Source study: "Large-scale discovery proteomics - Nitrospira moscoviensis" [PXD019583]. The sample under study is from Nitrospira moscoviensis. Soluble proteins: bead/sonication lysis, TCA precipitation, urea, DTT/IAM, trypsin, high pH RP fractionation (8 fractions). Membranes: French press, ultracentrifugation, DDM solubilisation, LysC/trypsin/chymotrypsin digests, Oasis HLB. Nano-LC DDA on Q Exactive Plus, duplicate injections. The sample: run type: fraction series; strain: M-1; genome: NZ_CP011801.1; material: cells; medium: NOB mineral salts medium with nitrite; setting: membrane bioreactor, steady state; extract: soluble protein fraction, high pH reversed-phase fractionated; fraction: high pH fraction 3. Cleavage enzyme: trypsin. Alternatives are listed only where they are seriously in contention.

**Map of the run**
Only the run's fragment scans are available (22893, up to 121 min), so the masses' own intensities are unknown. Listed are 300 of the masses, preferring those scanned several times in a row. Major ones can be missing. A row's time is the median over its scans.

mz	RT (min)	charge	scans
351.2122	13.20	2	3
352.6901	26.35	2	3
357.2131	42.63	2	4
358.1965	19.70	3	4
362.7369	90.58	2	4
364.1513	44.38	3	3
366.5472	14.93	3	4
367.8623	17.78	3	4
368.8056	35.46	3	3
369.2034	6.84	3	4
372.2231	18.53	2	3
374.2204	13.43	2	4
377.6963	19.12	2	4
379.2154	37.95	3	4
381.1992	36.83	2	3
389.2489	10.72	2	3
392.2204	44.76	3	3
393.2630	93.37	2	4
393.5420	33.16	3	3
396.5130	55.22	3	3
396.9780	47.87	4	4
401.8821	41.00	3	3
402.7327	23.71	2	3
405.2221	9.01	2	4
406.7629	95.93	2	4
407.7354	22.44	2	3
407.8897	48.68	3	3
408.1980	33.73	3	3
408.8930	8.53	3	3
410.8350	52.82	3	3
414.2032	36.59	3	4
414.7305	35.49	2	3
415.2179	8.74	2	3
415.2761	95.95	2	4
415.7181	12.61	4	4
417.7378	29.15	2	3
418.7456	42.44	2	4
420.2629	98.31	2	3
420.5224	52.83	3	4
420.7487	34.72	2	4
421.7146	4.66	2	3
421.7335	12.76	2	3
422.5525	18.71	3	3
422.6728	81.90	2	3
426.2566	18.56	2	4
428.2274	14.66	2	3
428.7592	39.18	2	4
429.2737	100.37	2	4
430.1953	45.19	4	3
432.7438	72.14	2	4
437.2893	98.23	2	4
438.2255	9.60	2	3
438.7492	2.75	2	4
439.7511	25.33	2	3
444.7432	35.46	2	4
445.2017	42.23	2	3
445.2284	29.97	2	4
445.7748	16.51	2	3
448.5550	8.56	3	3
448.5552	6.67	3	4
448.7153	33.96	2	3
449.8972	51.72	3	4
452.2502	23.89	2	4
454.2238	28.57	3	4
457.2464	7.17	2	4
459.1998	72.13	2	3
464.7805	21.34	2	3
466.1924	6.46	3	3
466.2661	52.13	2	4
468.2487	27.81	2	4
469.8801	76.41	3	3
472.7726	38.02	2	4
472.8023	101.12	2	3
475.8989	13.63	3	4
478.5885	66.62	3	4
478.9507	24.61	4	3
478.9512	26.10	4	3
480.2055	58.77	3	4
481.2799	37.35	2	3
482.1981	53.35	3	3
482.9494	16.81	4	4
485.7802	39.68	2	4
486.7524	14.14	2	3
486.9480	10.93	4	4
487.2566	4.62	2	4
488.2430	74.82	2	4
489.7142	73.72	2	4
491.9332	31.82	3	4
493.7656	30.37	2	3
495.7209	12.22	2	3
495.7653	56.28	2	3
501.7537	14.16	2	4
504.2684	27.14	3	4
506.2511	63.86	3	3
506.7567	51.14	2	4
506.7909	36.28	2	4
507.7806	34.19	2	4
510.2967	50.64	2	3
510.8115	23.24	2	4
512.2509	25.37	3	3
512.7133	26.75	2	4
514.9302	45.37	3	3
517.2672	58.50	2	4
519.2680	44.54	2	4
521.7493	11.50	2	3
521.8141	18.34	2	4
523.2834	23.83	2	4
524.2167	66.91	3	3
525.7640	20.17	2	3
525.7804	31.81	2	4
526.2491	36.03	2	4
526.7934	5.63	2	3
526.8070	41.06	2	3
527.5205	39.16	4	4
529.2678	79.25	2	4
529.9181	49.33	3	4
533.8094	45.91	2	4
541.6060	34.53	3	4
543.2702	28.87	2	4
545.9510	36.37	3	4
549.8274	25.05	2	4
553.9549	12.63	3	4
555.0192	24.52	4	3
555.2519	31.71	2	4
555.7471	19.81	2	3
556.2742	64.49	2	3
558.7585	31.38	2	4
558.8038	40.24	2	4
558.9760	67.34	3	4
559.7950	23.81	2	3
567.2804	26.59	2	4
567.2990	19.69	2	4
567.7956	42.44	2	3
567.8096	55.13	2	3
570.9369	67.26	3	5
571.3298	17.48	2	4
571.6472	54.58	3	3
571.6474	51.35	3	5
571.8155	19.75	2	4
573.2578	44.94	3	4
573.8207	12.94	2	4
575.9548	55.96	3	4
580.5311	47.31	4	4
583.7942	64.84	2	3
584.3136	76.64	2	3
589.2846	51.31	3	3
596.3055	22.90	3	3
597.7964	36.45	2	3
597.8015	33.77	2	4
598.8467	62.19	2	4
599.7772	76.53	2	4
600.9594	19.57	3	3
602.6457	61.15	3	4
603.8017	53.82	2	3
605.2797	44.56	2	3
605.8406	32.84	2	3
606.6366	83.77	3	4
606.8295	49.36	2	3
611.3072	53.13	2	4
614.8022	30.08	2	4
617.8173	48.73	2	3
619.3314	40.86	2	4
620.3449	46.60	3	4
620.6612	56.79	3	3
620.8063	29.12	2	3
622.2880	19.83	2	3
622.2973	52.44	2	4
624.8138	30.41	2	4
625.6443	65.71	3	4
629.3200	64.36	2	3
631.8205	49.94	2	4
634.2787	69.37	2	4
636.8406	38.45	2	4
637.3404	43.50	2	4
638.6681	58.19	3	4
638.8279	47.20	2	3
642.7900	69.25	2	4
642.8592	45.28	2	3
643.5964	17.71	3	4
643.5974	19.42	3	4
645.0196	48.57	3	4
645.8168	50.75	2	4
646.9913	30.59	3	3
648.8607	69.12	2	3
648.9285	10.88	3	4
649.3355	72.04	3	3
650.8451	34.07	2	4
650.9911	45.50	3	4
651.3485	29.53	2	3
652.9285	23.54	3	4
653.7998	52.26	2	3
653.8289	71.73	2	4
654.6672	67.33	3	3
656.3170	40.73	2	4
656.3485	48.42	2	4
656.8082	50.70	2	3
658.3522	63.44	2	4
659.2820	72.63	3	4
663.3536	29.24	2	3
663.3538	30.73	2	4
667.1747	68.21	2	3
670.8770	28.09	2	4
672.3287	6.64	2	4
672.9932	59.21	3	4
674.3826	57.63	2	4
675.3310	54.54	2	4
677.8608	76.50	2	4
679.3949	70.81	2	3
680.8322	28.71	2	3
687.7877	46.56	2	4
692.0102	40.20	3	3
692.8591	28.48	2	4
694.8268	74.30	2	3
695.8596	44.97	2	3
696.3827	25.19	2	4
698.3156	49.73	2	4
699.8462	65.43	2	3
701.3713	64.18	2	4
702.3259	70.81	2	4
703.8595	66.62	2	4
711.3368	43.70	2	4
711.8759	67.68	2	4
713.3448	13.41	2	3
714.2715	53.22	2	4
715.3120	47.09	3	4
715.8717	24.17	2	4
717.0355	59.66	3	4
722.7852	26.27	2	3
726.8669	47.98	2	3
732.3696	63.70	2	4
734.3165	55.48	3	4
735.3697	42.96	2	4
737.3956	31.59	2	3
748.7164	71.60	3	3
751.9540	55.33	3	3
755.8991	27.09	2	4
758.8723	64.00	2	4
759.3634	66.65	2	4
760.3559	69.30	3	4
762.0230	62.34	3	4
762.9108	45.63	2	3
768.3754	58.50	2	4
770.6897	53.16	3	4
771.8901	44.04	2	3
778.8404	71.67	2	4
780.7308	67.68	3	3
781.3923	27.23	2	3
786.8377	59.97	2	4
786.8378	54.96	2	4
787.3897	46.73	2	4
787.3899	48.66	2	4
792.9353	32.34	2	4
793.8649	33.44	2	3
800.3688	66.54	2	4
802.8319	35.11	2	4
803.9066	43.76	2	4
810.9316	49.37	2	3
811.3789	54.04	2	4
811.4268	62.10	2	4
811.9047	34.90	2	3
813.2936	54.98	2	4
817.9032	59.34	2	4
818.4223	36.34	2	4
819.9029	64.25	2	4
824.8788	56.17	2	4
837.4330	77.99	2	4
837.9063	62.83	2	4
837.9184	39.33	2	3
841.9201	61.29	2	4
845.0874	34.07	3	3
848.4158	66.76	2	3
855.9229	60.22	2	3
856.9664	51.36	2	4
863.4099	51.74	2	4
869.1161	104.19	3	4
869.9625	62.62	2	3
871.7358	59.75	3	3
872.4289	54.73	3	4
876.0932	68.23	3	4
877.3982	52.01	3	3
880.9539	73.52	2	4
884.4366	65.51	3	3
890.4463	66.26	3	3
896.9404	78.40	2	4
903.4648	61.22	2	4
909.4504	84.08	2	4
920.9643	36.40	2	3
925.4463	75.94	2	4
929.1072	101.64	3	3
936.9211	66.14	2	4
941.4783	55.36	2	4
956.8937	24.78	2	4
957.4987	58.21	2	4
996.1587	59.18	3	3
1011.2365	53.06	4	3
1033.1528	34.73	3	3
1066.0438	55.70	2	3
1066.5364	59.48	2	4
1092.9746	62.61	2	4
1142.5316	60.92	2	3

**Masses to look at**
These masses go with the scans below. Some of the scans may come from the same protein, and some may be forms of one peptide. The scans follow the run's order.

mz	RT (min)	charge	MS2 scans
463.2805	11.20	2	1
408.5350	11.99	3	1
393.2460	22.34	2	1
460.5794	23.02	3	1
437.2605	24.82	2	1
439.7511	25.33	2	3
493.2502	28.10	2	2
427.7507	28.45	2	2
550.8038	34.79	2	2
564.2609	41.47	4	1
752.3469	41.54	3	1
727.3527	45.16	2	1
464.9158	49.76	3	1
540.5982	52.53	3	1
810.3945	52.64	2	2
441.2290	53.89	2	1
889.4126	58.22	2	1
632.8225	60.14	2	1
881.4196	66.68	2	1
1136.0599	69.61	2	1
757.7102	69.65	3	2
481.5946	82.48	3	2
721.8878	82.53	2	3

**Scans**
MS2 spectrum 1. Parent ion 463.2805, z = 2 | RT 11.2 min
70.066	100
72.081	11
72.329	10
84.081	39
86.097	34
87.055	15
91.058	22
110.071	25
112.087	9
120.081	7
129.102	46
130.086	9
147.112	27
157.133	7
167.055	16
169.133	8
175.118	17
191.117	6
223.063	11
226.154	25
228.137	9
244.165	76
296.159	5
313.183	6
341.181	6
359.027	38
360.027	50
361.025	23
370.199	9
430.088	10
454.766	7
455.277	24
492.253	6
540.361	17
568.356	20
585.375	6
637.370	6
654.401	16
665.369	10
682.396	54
Interpreted peaks:
* 70.066 = imm. P
* 84.081 = imm. K-NH3
* 86.097 = imm. L/I
* 87.055 = imm. N
* 112.087 = imm. R-NH3
* 129.102 = y1-H2O
* 130.086 = y1-NH3
* 147.112 = y1
* 226.154 = y2-H2O
* 228.137 = b4^2
* 244.165 = y2
* 341.181 = y3-NH3
* 454.766 = parent-NH3^2
* 455.277 = b4
* 540.361 = a5
* 568.356 = b5
* 654.401 = a6
* 665.369 = b6-NH3
* 682.396 = b6
Ranked matches:
1. RGIQLNPK, near certain, 99%
Source protein: Chromosomal replication initiator protein DnaA (dnaA, A0A0K2G696)

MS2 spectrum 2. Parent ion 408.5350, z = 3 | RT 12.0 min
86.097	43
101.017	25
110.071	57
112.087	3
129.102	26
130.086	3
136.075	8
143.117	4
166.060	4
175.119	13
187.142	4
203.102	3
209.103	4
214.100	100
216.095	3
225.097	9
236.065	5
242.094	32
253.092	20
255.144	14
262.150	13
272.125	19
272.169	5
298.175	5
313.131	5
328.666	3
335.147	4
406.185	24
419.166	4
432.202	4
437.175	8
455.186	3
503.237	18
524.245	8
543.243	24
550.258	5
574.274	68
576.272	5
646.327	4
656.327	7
Interpreted peaks:
* 86.097 = imm. L/I
* 110.071 = imm. H
* 112.087 = imm. R-NH3
* 175.119 = y1
* 225.097 = a2
* 253.092 = b2
* 272.125 = y4^2
* 328.666 = y5^2
* 335.147 = y2
* 406.185 = y3
* 437.175 = b4-H2O
* 455.186 = b4
* 543.243 = y4
* 550.258 = b5-H2O
* 656.327 = y5
Ranked matches:
1. DHTTIIHAC(+57.02)R, near certain, 99%
Source protein: Chromosomal replication initiator protein DnaA (dnaA, A0A0K2G696)

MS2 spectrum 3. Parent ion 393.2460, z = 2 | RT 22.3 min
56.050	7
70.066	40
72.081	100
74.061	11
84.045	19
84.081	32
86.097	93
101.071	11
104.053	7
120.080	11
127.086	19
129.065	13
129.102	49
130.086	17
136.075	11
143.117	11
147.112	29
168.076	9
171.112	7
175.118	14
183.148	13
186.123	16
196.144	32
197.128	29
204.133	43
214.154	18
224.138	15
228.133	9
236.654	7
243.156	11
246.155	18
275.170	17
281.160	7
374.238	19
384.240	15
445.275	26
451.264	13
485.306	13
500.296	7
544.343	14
Interpreted peaks:
* 72.081 = imm. V
* 84.045 = imm. Q-NH3
* 84.081 = imm. K-NH3
* 86.097 = imm. L/I
* 101.071 = a1
* 129.065 = AG internal
* 129.102 = y1-H2O
* 130.086 = y1-NH3
* 143.117 = VA-CO internal
* 147.112 = y1
* 171.112 = VA internal
* 186.123 = y2-H2O
* 204.133 = y2
* 214.154 = a2
* 224.138 = b2-H2O
* 228.133 = VAG internal
* 374.238 = y4
* 384.240 = parent-H2O^2
* 445.275 = y5
* 451.264 = b5-H2O
* 544.343 = y6
Ranked matches:
1. QIVAGIGK, near certain, 99%
Source protein: Methionine--tRNA ligase (metG, A0A0K2GGT8)

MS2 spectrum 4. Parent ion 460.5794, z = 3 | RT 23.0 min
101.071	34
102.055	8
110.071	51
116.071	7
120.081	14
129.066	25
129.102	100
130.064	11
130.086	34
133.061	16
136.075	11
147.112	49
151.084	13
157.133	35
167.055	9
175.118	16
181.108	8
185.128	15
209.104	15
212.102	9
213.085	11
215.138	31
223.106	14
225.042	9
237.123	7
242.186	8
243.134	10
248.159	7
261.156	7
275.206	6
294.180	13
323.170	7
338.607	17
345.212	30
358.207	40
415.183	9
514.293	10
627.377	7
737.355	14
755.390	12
Interpreted peaks:
* 102.055 = imm. E
* 110.071 = imm. H
* 129.102 = y1-H2O
* 130.086 = y1-NH3
* 147.112 = y1
* 215.138 = a2
* 243.134 = b2
* 261.156 = y2
* 358.207 = y3
* 514.293 = y5
* 627.377 = y6
Ranked matches:
1. IENSTAHIGVPNK, near certain, 99%
Source protein: Chromosomal replication initiator protein DnaA (dnaA, A0A0K2G696)

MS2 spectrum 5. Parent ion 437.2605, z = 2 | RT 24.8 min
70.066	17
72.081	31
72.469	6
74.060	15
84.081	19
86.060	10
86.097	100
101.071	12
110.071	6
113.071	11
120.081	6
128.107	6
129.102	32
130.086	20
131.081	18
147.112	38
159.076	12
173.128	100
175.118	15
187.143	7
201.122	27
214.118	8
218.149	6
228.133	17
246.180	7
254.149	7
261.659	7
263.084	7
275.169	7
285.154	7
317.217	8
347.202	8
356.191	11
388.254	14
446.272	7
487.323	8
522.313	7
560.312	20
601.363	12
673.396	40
Interpreted peaks:
* 72.081 = imm. V
* 74.060 = a1
* 86.097 = imm. L/I
* 173.128 = a2
* 175.118 = y1
* 201.122 = b2
* 214.118 = NV internal
* 228.133 = LN internal
* 347.202 = y3
* 446.272 = y4
* 560.312 = y5
* 673.396 = y6
Ranked matches:
1. TVLNVTAR, near certain, 99%
Source protein: Methionine--tRNA ligase (metG, A0A0K2GGT8)
Probably mixed in: GTLNVAAVK [z=2] - y1 147.112, b2 159.076, y2 246.180, y3 317.217, y4 388.254, y5 487.323, y6 601.363

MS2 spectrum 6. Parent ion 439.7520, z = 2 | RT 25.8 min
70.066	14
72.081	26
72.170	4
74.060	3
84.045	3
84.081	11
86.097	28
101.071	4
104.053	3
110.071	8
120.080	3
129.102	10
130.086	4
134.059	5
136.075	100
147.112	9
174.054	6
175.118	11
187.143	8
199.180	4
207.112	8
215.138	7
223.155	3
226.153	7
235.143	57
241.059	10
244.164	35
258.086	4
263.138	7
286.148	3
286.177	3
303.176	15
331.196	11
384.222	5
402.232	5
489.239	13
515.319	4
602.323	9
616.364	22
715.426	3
Interpreted peaks:
* 70.066 = imm. P
* 72.081 = imm. V
* 74.060 = imm. T
* 84.081 = imm. K-NH3
* 86.097 = imm. L/I
* 129.102 = y1-H2O
* 130.086 = y1-NH3
* 136.075 = imm. Y
* 147.112 = y1
* 187.143 = TL-CO internal
* 215.138 = TL internal
* 226.153 = y2-H2O
* 235.143 = a2
* 244.164 = y2
* 263.138 = b2
* 286.177 = TLA internal
* 331.196 = y3
* 384.222 = y4-H2O
* 402.232 = y4
* 515.319 = y5
* 616.364 = y6
* 715.426 = y7
Ranked matches:
1. YVTLASPK, near certain, 99%
Source protein: DUF1844 domain-containing protein (NITMOv2_1111, A0A0K2GAC3)

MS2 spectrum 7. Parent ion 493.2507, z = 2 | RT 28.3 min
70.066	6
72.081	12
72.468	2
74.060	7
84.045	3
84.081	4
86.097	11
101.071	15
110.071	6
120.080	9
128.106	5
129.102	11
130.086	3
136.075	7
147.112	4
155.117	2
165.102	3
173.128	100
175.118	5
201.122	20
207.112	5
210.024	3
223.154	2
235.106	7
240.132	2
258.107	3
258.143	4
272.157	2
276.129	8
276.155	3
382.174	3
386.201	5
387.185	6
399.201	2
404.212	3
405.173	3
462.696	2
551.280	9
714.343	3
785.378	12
Interpreted peaks:
* 72.081 = imm. V
* 74.060 = a1
* 84.045 = imm. E-H2O
* 84.081 = imm. K-NH3
* 101.071 = imm. Q
* 120.080 = imm. F
* 129.102 = y1-H2O
* 130.086 = y1-NH3
* 136.075 = imm. Y
* 147.112 = y1
* 173.128 = a2
* 201.122 = b2
* 207.112 = AY-CO internal
* 235.106 = AY internal
* 258.107 = QE internal
* 258.143 = y2-H2O
* 272.157 = b3
* 276.155 = y2
* 382.174 = AYF internal
* 386.201 = y3-H2O
* 387.185 = y3-NH3
* 404.212 = y3
* 405.173 = FQE internal
* 551.280 = y4
* 714.343 = y5
* 785.378 = y6
Ranked matches:
1. TVAYFQEK, near certain, 99%
Source protein: Putative UDP-glucose 4-epimerase (NITMOv2_4165, A0A0K2GHX0)

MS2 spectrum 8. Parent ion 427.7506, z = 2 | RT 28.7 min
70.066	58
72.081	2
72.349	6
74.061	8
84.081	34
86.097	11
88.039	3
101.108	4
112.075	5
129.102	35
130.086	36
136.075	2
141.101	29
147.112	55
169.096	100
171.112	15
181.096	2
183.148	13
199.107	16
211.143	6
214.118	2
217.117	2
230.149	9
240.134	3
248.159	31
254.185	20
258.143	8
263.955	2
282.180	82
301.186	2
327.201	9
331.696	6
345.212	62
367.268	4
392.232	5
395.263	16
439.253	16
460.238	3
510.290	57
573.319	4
Interpreted peaks: none made
Ranked matches: unidentified

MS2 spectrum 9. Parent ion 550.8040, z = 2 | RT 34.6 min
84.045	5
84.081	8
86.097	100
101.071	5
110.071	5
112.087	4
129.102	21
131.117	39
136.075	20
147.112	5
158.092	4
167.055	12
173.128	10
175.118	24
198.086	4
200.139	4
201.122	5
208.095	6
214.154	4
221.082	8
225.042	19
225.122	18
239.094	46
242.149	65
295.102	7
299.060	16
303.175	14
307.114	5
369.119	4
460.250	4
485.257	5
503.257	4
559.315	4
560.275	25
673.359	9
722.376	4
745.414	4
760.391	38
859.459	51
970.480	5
Interpreted peaks:
* 84.045 = imm. E-H2O
* 86.097 = imm. L/I
* 101.071 = imm. Q
* 112.087 = imm. R-NH3
* 158.092 = y1-NH3
* 173.128 = SL-CO internal
* 175.118 = y1
* 201.122 = SL internal
* 214.154 = a2
* 225.122 = b2-NH3
* 242.149 = b2
* 303.175 = y2
* 485.257 = y9-H2O^2
* 503.257 = y4
* 560.275 = y5
* 673.359 = y6
* 760.391 = y7
* 859.459 = y8
Ranked matches:
1. LQVSLGAEQR, near certain, 99%
Source protein: Methionine--tRNA ligase (metG, A0A0K2GGT8)

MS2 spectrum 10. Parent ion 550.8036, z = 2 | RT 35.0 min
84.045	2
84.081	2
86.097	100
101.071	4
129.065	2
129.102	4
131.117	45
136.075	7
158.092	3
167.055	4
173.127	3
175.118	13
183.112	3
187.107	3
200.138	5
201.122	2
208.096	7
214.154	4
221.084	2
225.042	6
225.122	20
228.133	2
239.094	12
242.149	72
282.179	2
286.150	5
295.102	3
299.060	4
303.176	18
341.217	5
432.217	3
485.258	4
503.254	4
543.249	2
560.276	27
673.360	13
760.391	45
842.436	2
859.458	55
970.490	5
Same precursor as scan 9 and at about the same time. Recurring here: that scan's b2, y1, y2, y4, y5, y6, y7 and y8.
Interpreted peaks:
* 84.045 = imm. E-H2O
* 86.097 = imm. L/I
* 101.071 = imm. Q
* 129.065 = GA internal
* 158.092 = y1-NH3
* 173.127 = SL-CO internal
* 175.118 = y1
* 183.112 = SL-H2O internal
* 187.107 = VS internal
* 200.138 = QV-CO internal
* 201.122 = SL internal
* 214.154 = a2
* 225.122 = b2-NH3
* 228.133 = QV internal
* 242.149 = b2
* 286.150 = y2-NH3
* 303.176 = y2
* 341.217 = b3
* 432.217 = y3
* 485.258 = y9-H2O^2
* 503.254 = y4
* 543.249 = y5-NH3
* 560.276 = y5
* 673.360 = y6
* 760.391 = y7
* 842.436 = y8-NH3
* 859.458 = y8
* 970.490 = y9-NH3
Ranked matches:
1. LQVSLGAEQR, near certain, 99%
Source protein: Methionine--tRNA ligase (metG, A0A0K2GGT8)

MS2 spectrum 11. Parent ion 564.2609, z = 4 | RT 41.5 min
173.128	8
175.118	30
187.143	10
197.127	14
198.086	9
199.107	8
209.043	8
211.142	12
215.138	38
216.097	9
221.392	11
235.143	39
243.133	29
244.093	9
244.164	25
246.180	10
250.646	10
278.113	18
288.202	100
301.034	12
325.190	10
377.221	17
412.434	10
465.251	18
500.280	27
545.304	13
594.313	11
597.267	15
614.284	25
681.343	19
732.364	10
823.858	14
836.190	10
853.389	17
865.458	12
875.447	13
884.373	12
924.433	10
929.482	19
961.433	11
Interpreted peaks:
* 175.118 = y1
* 235.143 = a2
* 250.646 = y4^2
* 288.202 = y2
* 500.280 = y4
* 614.284 = y5-NH3
* 732.364 = y6
* 823.858 = y14-NH3^2
* 961.433 = y8
Ranked matches:
1. VYNTLQQGDHHNDTMPDLR, very likely, 90%
Source protein: Plastocyanin-like domain-containing protein (NITMOv2_4529, A0A0K2GIY6)

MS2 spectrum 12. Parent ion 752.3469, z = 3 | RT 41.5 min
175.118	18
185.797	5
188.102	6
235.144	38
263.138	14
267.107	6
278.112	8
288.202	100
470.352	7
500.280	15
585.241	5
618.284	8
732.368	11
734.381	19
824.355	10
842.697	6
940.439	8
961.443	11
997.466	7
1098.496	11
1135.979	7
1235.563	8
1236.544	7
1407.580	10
Interpreted peaks:
* 175.118 = y1
* 235.144 = a2
* 263.138 = b2
* 278.112 = YN internal
* 288.202 = y2
* 500.280 = y4
* 618.284 = y10^2
* 732.368 = y6
* 961.443 = y8
* 1098.496 = y9
* 1235.563 = y10
Ranked matches:
1. VYNTLQQGDHHNDTMPDLR picked at isotope +1, near certain, 98%
Source protein: Plastocyanin-like domain-containing protein (NITMOv2_4529, A0A0K2GIY6)

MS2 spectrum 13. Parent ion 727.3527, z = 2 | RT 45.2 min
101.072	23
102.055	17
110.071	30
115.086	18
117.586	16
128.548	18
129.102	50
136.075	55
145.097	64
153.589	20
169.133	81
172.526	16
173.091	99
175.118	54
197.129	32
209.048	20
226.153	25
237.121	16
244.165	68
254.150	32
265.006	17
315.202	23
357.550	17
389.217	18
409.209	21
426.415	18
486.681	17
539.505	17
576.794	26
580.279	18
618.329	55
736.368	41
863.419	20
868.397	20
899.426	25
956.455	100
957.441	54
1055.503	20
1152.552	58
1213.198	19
Interpreted peaks:
* 102.055 = imm. E
* 136.075 = imm. Y
* 145.097 = a2
* 173.091 = b2
* 175.118 = y1
* 254.150 = PVG internal
* 576.794 = y11^2
* 580.279 = y5
* 736.368 = y7
* 899.426 = y8
* 956.455 = y9
Ranked matches:
1. TAEPVGYGVNGSFR, near certain, 99%
Source protein: Plastocyanin-like domain-containing protein (NITMOv2_4529, A0A0K2GIY6)

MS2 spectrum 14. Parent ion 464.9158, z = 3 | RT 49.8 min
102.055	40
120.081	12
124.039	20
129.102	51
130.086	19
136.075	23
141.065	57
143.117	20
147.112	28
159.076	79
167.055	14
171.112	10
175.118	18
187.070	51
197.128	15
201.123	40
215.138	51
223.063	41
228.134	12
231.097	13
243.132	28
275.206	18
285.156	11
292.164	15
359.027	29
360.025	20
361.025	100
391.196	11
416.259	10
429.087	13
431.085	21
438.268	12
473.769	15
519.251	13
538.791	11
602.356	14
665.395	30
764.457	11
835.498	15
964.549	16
Interpreted peaks:
* 102.055 = imm. E
* 129.102 = y1-H2O
* 130.086 = y1-NH3
* 136.075 = imm. Y
* 147.112 = y1
* 159.076 = a2
* 187.070 = b2
* 275.206 = y2
* 285.156 = AVN internal
* 391.196 = NLY internal
* 438.268 = y3
* 473.769 = y8-H2O^2
* 665.395 = y5
* 764.457 = y6
* 835.498 = y7
* 964.549 = y8
Ranked matches:
1. GELEEAVNLYKK, near certain, 99%
Source protein: Tetratricopeptide repeat protein (NITMOv2_0946, A0A0K2G8W4)

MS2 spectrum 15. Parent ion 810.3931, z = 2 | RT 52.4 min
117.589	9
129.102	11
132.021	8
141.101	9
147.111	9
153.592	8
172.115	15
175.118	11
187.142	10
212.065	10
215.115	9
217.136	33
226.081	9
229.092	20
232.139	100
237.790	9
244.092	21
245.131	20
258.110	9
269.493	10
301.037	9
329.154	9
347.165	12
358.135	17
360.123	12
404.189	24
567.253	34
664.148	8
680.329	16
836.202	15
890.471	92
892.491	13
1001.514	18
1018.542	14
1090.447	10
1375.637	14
Interpreted peaks:
* 175.118 = y1
* 215.115 = y2-NH3
* 217.136 = a2
* 226.081 = NE-H2O internal
* 229.092 = NN internal
* 232.139 = y2
* 244.092 = NE internal
* 245.131 = b2
* 329.154 = y3-H2O
* 347.165 = y3
* 358.135 = NNE internal
* 404.189 = y4
* 567.253 = y5
* 680.329 = y6
* 890.471 = y8
* 1001.514 = y9-NH3
* 1018.542 = y9
* 1375.637 = y12
Ranked matches:
1. MLNNEQPIIYGN(+0.98)GR, near certain, 99%
Source protein: Putative UDP-glucose 4-epimerase (NITMOv2_4165, A0A0K2GHX0)

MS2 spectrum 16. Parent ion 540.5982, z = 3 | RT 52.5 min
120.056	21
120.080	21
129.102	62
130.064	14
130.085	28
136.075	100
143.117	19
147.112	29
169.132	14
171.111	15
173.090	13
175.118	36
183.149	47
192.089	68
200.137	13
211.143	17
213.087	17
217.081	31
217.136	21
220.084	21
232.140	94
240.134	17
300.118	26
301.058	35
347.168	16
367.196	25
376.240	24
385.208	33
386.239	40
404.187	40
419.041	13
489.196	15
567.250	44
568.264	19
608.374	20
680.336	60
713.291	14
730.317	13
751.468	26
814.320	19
The same neutral mass as scan 15, at another charge and at about the same time. Shared peaks include that scan's y1, y2, y3, y4, y5 and y6.
Interpreted peaks:
* 136.075 = imm. Y
* 175.118 = y1
* 217.136 = a2
* 232.140 = y2
* 347.168 = y3
* 404.187 = y4
* 567.250 = y5
* 680.336 = y6
* 713.291 = b6-NH3
* 730.317 = b6
Ranked matches:
1. MLNNEQPIIYGN(+0.98)GR, near certain, 99%
Source protein: Putative UDP-glucose 4-epimerase (NITMOv2_4165, A0A0K2GHX0)

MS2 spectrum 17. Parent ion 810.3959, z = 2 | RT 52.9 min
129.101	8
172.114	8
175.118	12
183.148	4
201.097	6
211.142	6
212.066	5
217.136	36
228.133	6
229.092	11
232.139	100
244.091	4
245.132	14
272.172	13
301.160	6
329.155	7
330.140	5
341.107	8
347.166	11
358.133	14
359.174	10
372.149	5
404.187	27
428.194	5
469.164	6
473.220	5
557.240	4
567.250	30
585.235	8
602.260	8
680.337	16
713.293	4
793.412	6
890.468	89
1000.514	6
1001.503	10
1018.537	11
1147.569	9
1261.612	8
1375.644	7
The same neutral mass as scan 16, at another charge and at about the same time. Shared peaks include scan 16's y1, y2, y3, y4, y5 and y6.
Interpreted peaks:
* 175.118 = y1
* 183.148 = PI-CO internal
* 201.097 = NN-CO internal
* 211.142 = PI internal
* 217.136 = a2
* 228.133 = LN internal
* 229.092 = NN internal
* 232.139 = y2
* 244.091 = NE internal
* 245.132 = b2
* 329.155 = y3-H2O
* 330.140 = y3-NH3
* 347.166 = y3
* 358.133 = NNE internal
* 359.174 = b3
* 372.149 = NEQ internal
* 404.187 = y4
* 473.220 = b4
* 567.250 = y5
* 585.235 = b5-NH3
* 602.260 = b5
* 680.337 = y6
* 713.293 = b6-NH3
* 793.412 = y7
* 890.468 = y8
* 1001.503 = y9-NH3
* 1018.537 = y9
* 1147.569 = y10
* 1261.612 = y11
* 1375.644 = y12
Ranked matches:
1. MLNNEQPIIYGN(+0.98)GR, near certain, 99%
Source protein: Putative UDP-glucose 4-epimerase (NITMOv2_4165, A0A0K2GHX0)

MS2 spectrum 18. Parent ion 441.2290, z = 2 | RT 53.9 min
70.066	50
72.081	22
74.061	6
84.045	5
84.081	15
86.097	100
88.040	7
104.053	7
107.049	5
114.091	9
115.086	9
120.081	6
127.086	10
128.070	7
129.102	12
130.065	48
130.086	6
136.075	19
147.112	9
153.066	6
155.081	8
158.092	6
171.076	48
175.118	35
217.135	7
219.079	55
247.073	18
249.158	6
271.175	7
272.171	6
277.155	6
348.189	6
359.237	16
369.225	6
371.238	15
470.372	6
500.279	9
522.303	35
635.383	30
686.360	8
Interpreted peaks:
* 86.097 = imm. L/I
* 88.040 = a1
* 104.053 = imm. M
* 136.075 = imm. Y
* 158.092 = y1-NH3
* 175.118 = y1
* 219.079 = a2
* 247.073 = b2
* 249.158 = LY-CO internal
* 271.175 = y2-NH3
* 277.155 = LY internal
* 348.189 = LYA internal
* 359.237 = y3
* 522.303 = y4
* 635.383 = y5
Ranked matches:
1. DMLYALR, near certain, 98%
Source protein: DUF1844 domain-containing protein (NITMOv2_1111, A0A0K2GAC3)

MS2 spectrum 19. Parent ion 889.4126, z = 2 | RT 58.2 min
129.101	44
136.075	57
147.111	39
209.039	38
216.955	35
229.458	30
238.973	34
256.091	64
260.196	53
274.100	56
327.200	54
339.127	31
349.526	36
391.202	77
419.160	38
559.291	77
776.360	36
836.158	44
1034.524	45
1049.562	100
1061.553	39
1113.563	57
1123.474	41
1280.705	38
Interpreted peaks:
* 129.101 = y1-H2O
* 136.075 = imm. Y
* 147.111 = y1
* 256.091 = b3-H2O
* 274.100 = b3
* 327.200 = y3-CH4SO
* 391.202 = y3
* 419.160 = b4-H2O
* 559.291 = y5
* 1049.562 = y11-CH4SO
* 1113.563 = y11
Ranked matches:
1. GSEYLDPLGTGEPAPM(+15.99)K, very likely, 90%
Source protein: Plastocyanin-like domain-containing protein (NITMOv2_4529, A0A0K2GIY6)

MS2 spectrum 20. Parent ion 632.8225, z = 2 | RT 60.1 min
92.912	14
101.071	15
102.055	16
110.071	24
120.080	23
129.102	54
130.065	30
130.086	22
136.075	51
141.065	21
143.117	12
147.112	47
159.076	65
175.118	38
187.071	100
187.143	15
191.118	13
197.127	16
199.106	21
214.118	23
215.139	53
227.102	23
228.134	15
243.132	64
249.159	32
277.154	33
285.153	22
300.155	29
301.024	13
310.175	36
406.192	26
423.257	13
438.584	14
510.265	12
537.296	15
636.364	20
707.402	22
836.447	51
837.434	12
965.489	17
Relative to scan 14, the neutral mass is about 128.10 Da lighter. The peaks in common include scan 14's b2 and y1. Shifted by that mass: scan 14's y3 to 310.175 (y2 here), y5 to 537.296 (y4 here), y6 to 636.364 (y5 here), y7 to 707.402 (y6 here), y8 to 836.447 (y7 here).
Interpreted peaks:
* 102.055 = imm. E
* 129.102 = y1-H2O
* 130.086 = y1-NH3
* 136.075 = imm. Y
* 147.112 = y1
* 159.076 = a2
* 187.071 = b2
* 214.118 = VN internal
* 215.139 = EL-CO internal
* 228.134 = NL internal
* 243.132 = EL internal
* 249.159 = LY-CO internal
* 277.154 = LY internal
* 285.153 = AVN internal
* 300.155 = b3
* 310.175 = y2
* 423.257 = y3
* 537.296 = y4
* 636.364 = y5
* 707.402 = y6
* 836.447 = y7
* 965.489 = y8
Ranked matches:
1. GELEEAVNLYK, near certain, 99%
Source protein: Tetratricopeptide repeat protein (NITMOv2_0946, A0A0K2G8W4)

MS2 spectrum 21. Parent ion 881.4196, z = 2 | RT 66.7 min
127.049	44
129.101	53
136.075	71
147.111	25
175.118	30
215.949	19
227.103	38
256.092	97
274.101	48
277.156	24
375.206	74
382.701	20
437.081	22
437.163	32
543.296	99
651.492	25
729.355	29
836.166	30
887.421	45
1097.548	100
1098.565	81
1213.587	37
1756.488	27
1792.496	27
Compared with scan 19, the neutral mass is about 15.99 Da lighter. The peaks in common include scan 19's b3 and y1. Shifted by that mass: scan 19's y3 to 375.206, y5 to 543.296.
Interpreted peaks:
* 127.049 = b2-H2O
* 129.101 = y1-H2O
* 136.075 = imm. Y
* 147.111 = y1
* 227.103 = EP internal
* 256.092 = b3-H2O
* 274.101 = b3
* 375.206 = y3
* 437.163 = b4
* 543.296 = y5
* 729.355 = y7
* 887.421 = y9
* 1097.548 = y11
Ranked matches:
1. GSEYLDPLGTGEPAPMK, near certain, 99%
Source protein: Plastocyanin-like domain-containing protein (NITMOv2_4529, A0A0K2GIY6)

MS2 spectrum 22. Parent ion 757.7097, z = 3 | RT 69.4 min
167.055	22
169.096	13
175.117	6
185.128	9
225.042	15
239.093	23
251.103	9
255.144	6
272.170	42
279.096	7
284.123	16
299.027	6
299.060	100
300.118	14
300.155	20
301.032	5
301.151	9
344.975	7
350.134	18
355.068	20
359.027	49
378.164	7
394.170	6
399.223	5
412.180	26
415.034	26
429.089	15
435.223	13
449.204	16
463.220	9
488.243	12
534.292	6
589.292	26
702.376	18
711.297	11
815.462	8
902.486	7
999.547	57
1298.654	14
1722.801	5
Interpreted peaks:
* 175.117 = y1
* 185.128 = b2
* 255.144 = y2-NH3
* 272.170 = y2
* 284.123 = PAD internal
* 300.118 = PSD internal
* 300.155 = b3
* 350.134 = ADY internal
* 378.164 = DYV internal
* 399.223 = y7-H2O^2
* 412.180 = PADQ internal
* 435.223 = a4
* 449.204 = ADYV internal
* 463.220 = b4
* 488.243 = y4
* 589.292 = y5
* 702.376 = y6
* 815.462 = y7
* 902.486 = y8
* 999.547 = y9
* 1298.654 = y12
Ranked matches:
1. IADYVPADQPSDPSLLTSEPR, near certain, 99%
Source protein: TPM domain-containing protein (NITMOv2_3680, A0A0K2GHH3)

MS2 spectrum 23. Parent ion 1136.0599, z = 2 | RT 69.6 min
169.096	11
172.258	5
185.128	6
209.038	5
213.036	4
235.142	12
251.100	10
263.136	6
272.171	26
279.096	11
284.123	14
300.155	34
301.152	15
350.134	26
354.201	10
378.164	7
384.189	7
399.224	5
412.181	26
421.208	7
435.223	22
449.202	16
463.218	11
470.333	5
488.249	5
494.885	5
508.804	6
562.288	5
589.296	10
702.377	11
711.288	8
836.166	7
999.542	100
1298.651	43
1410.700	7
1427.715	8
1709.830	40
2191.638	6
The same neutral mass as scan 22, in a different charge state and at about the same time. Recurring here: that scan's b3, b4, y2, y4, y5, y6, y9 and y12.
Interpreted peaks:
* 169.096 = PA internal
* 185.128 = b2
* 235.142 = YV-CO internal
* 251.100 = DY-CO internal
* 263.136 = YV internal
* 272.171 = y2
* 279.096 = DY internal
* 284.123 = PAD internal
* 300.155 = b3
* 350.134 = ADY internal
* 378.164 = DYV internal
* 384.189 = y3-NH3
* 412.181 = PADQ internal
* 435.223 = a4
* 449.202 = ADYV internal
* 463.218 = b4
* 488.249 = y4
* 562.288 = b5
* 589.296 = y5
* 702.377 = y6
* 999.542 = y9
* 1298.651 = y12
* 1709.830 = y16
Ranked matches:
1. IADYVPADQPSDPSLLTSEPR, near certain, 99%
Source protein: TPM domain-containing protein (NITMOv2_3680, A0A0K2GHH3)

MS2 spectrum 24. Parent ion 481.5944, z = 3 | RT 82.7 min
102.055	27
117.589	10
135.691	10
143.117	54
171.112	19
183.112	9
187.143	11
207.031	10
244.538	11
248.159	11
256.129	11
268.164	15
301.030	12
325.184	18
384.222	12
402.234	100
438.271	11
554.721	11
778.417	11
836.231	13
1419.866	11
Interpreted peaks:
* 102.055 = imm. E
* 143.117 = a2
* 171.112 = b2
* 248.159 = y2
* 256.129 = PGT internal
* 325.184 = b4-H2O
* 384.222 = y4-H2O
* 402.234 = y4
* 438.271 = b5-H2O
Ranked matches:
1. GLATILEEVDPGTK, toss-up, 60%
2. something else, toss-up, 40%
Source protein: Methionine--tRNA ligase (metG, A0A0K2GGT8), if the peptide is right

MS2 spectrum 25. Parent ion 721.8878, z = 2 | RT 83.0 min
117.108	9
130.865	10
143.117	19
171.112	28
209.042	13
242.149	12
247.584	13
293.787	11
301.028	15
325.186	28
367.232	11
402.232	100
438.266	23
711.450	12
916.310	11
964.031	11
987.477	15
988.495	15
Interpreted peaks:
* 143.117 = a2
* 171.112 = b2
* 242.149 = b3
* 325.186 = b4-H2O
* 402.232 = y4
* 438.266 = b5-H2O
Ranked matches:
1. GLATILEEVDPGTK, toss-up, 60%
2. something else, toss-up, 40%
Source protein: Methionine--tRNA ligase (metG, A0A0K2GGT8), if the peptide is right

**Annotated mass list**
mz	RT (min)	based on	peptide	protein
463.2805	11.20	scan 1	RGIQLNPK	dnaA
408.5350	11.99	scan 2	DHTTIIHAC(+57.02)R	dnaA
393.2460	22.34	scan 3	QIVAGIGK	metG
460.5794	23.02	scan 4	IENSTAHIGVPNK	dnaA
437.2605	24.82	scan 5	TVLNVTAR	metG
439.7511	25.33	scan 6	YVTLASPK	DUF1844 domain-containing protein (A0A0K2GAC3)
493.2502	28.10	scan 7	TVAYFQEK	Putative UDP-glucose 4-epimerase (A0A0K2GHX0)
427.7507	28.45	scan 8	unknown	-
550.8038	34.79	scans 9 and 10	LQVSLGAEQR	metG
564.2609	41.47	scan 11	VYNTLQQGDHHNDTMPDLR	Plastocyanin-like domain-containing protein (A0A0K2GIY6)
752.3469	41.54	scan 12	VYNTLQQGDHHNDTMPDLR picked at isotope +1	Plastocyanin-like domain-containing protein (A0A0K2GIY6)
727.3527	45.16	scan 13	TAEPVGYGVNGSFR	Plastocyanin-like domain-containing protein (A0A0K2GIY6)
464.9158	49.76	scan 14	GELEEAVNLYKK	Tetratricopeptide repeat protein (A0A0K2G8W4)
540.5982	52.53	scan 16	MLNNEQPIIYGN(+0.98)GR	Putative UDP-glucose 4-epimerase (A0A0K2GHX0)
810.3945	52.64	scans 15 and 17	MLNNEQPIIYGN(+0.98)GR	Putative UDP-glucose 4-epimerase (A0A0K2GHX0)
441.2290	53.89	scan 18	DMLYALR	DUF1844 domain-containing protein (A0A0K2GAC3)
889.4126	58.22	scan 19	GSEYLDPLGTGEPAPM(+15.99)K	Plastocyanin-like domain-containing protein (A0A0K2GIY6)
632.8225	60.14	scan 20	GELEEAVNLYK	Tetratricopeptide repeat protein (A0A0K2G8W4)
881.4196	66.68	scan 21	GSEYLDPLGTGEPAPMK	Plastocyanin-like domain-containing protein (A0A0K2GIY6)
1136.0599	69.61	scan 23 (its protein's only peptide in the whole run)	IADYVPADQPSDPSLLTSEPR	TPM domain-containing protein (A0A0K2GHH3) (rests on one peptide)
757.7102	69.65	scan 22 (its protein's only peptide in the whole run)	IADYVPADQPSDPSLLTSEPR	TPM domain-containing protein (A0A0K2GHH3) (rests on one peptide)
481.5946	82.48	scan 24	GLATILEEVDPGTK (uncertain)	metG, if the peptide is right
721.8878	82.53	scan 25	GLATILEEVDPGTK (uncertain)	metG, if the peptide is right

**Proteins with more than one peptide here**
- Scans 1, 2 and 4: 3 peptides of Chromosomal replication initiator protein DnaA (dnaA, A0A0K2G696). These scans cover residues 35-47, 108-115 and 412-421 of its 447 residues.
- Scans 3, 5, 9 and 10: 3 peptides of Methionine--tRNA ligase (metG, A0A0K2GGT8). These scans cover residues 448-455 and 588-605 of its 662 residues. Scans 24 and 25 may belong here too.
- Scans 6 and 18: 2 peptides of DUF1844 domain-containing protein (NITMOv2_1111, A0A0K2GAC3). These scans cover residues 115-121 and 124-131 of its 131 residues.
- Scans 7, 15, 16 and 17: 2 peptides of Putative UDP-glucose 4-epimerase (NITMOv2_4165, A0A0K2GHX0). These scans cover residues 192-205 and 298-305 of its 307 residues.
- Scans 11, 12, 13, 19 and 21: 3 peptides of Plastocyanin-like domain-containing protein (NITMOv2_4529, A0A0K2GIY6). These scans cover residues 299-315, 527-545 and 986-999 of its 1610 residues.
- Scans 14 and 20: 2 peptides of Tetratricopeptide repeat protein (NITMOv2_0946, A0A0K2G8W4). These scans cover residues 34-45 of its 171 residues.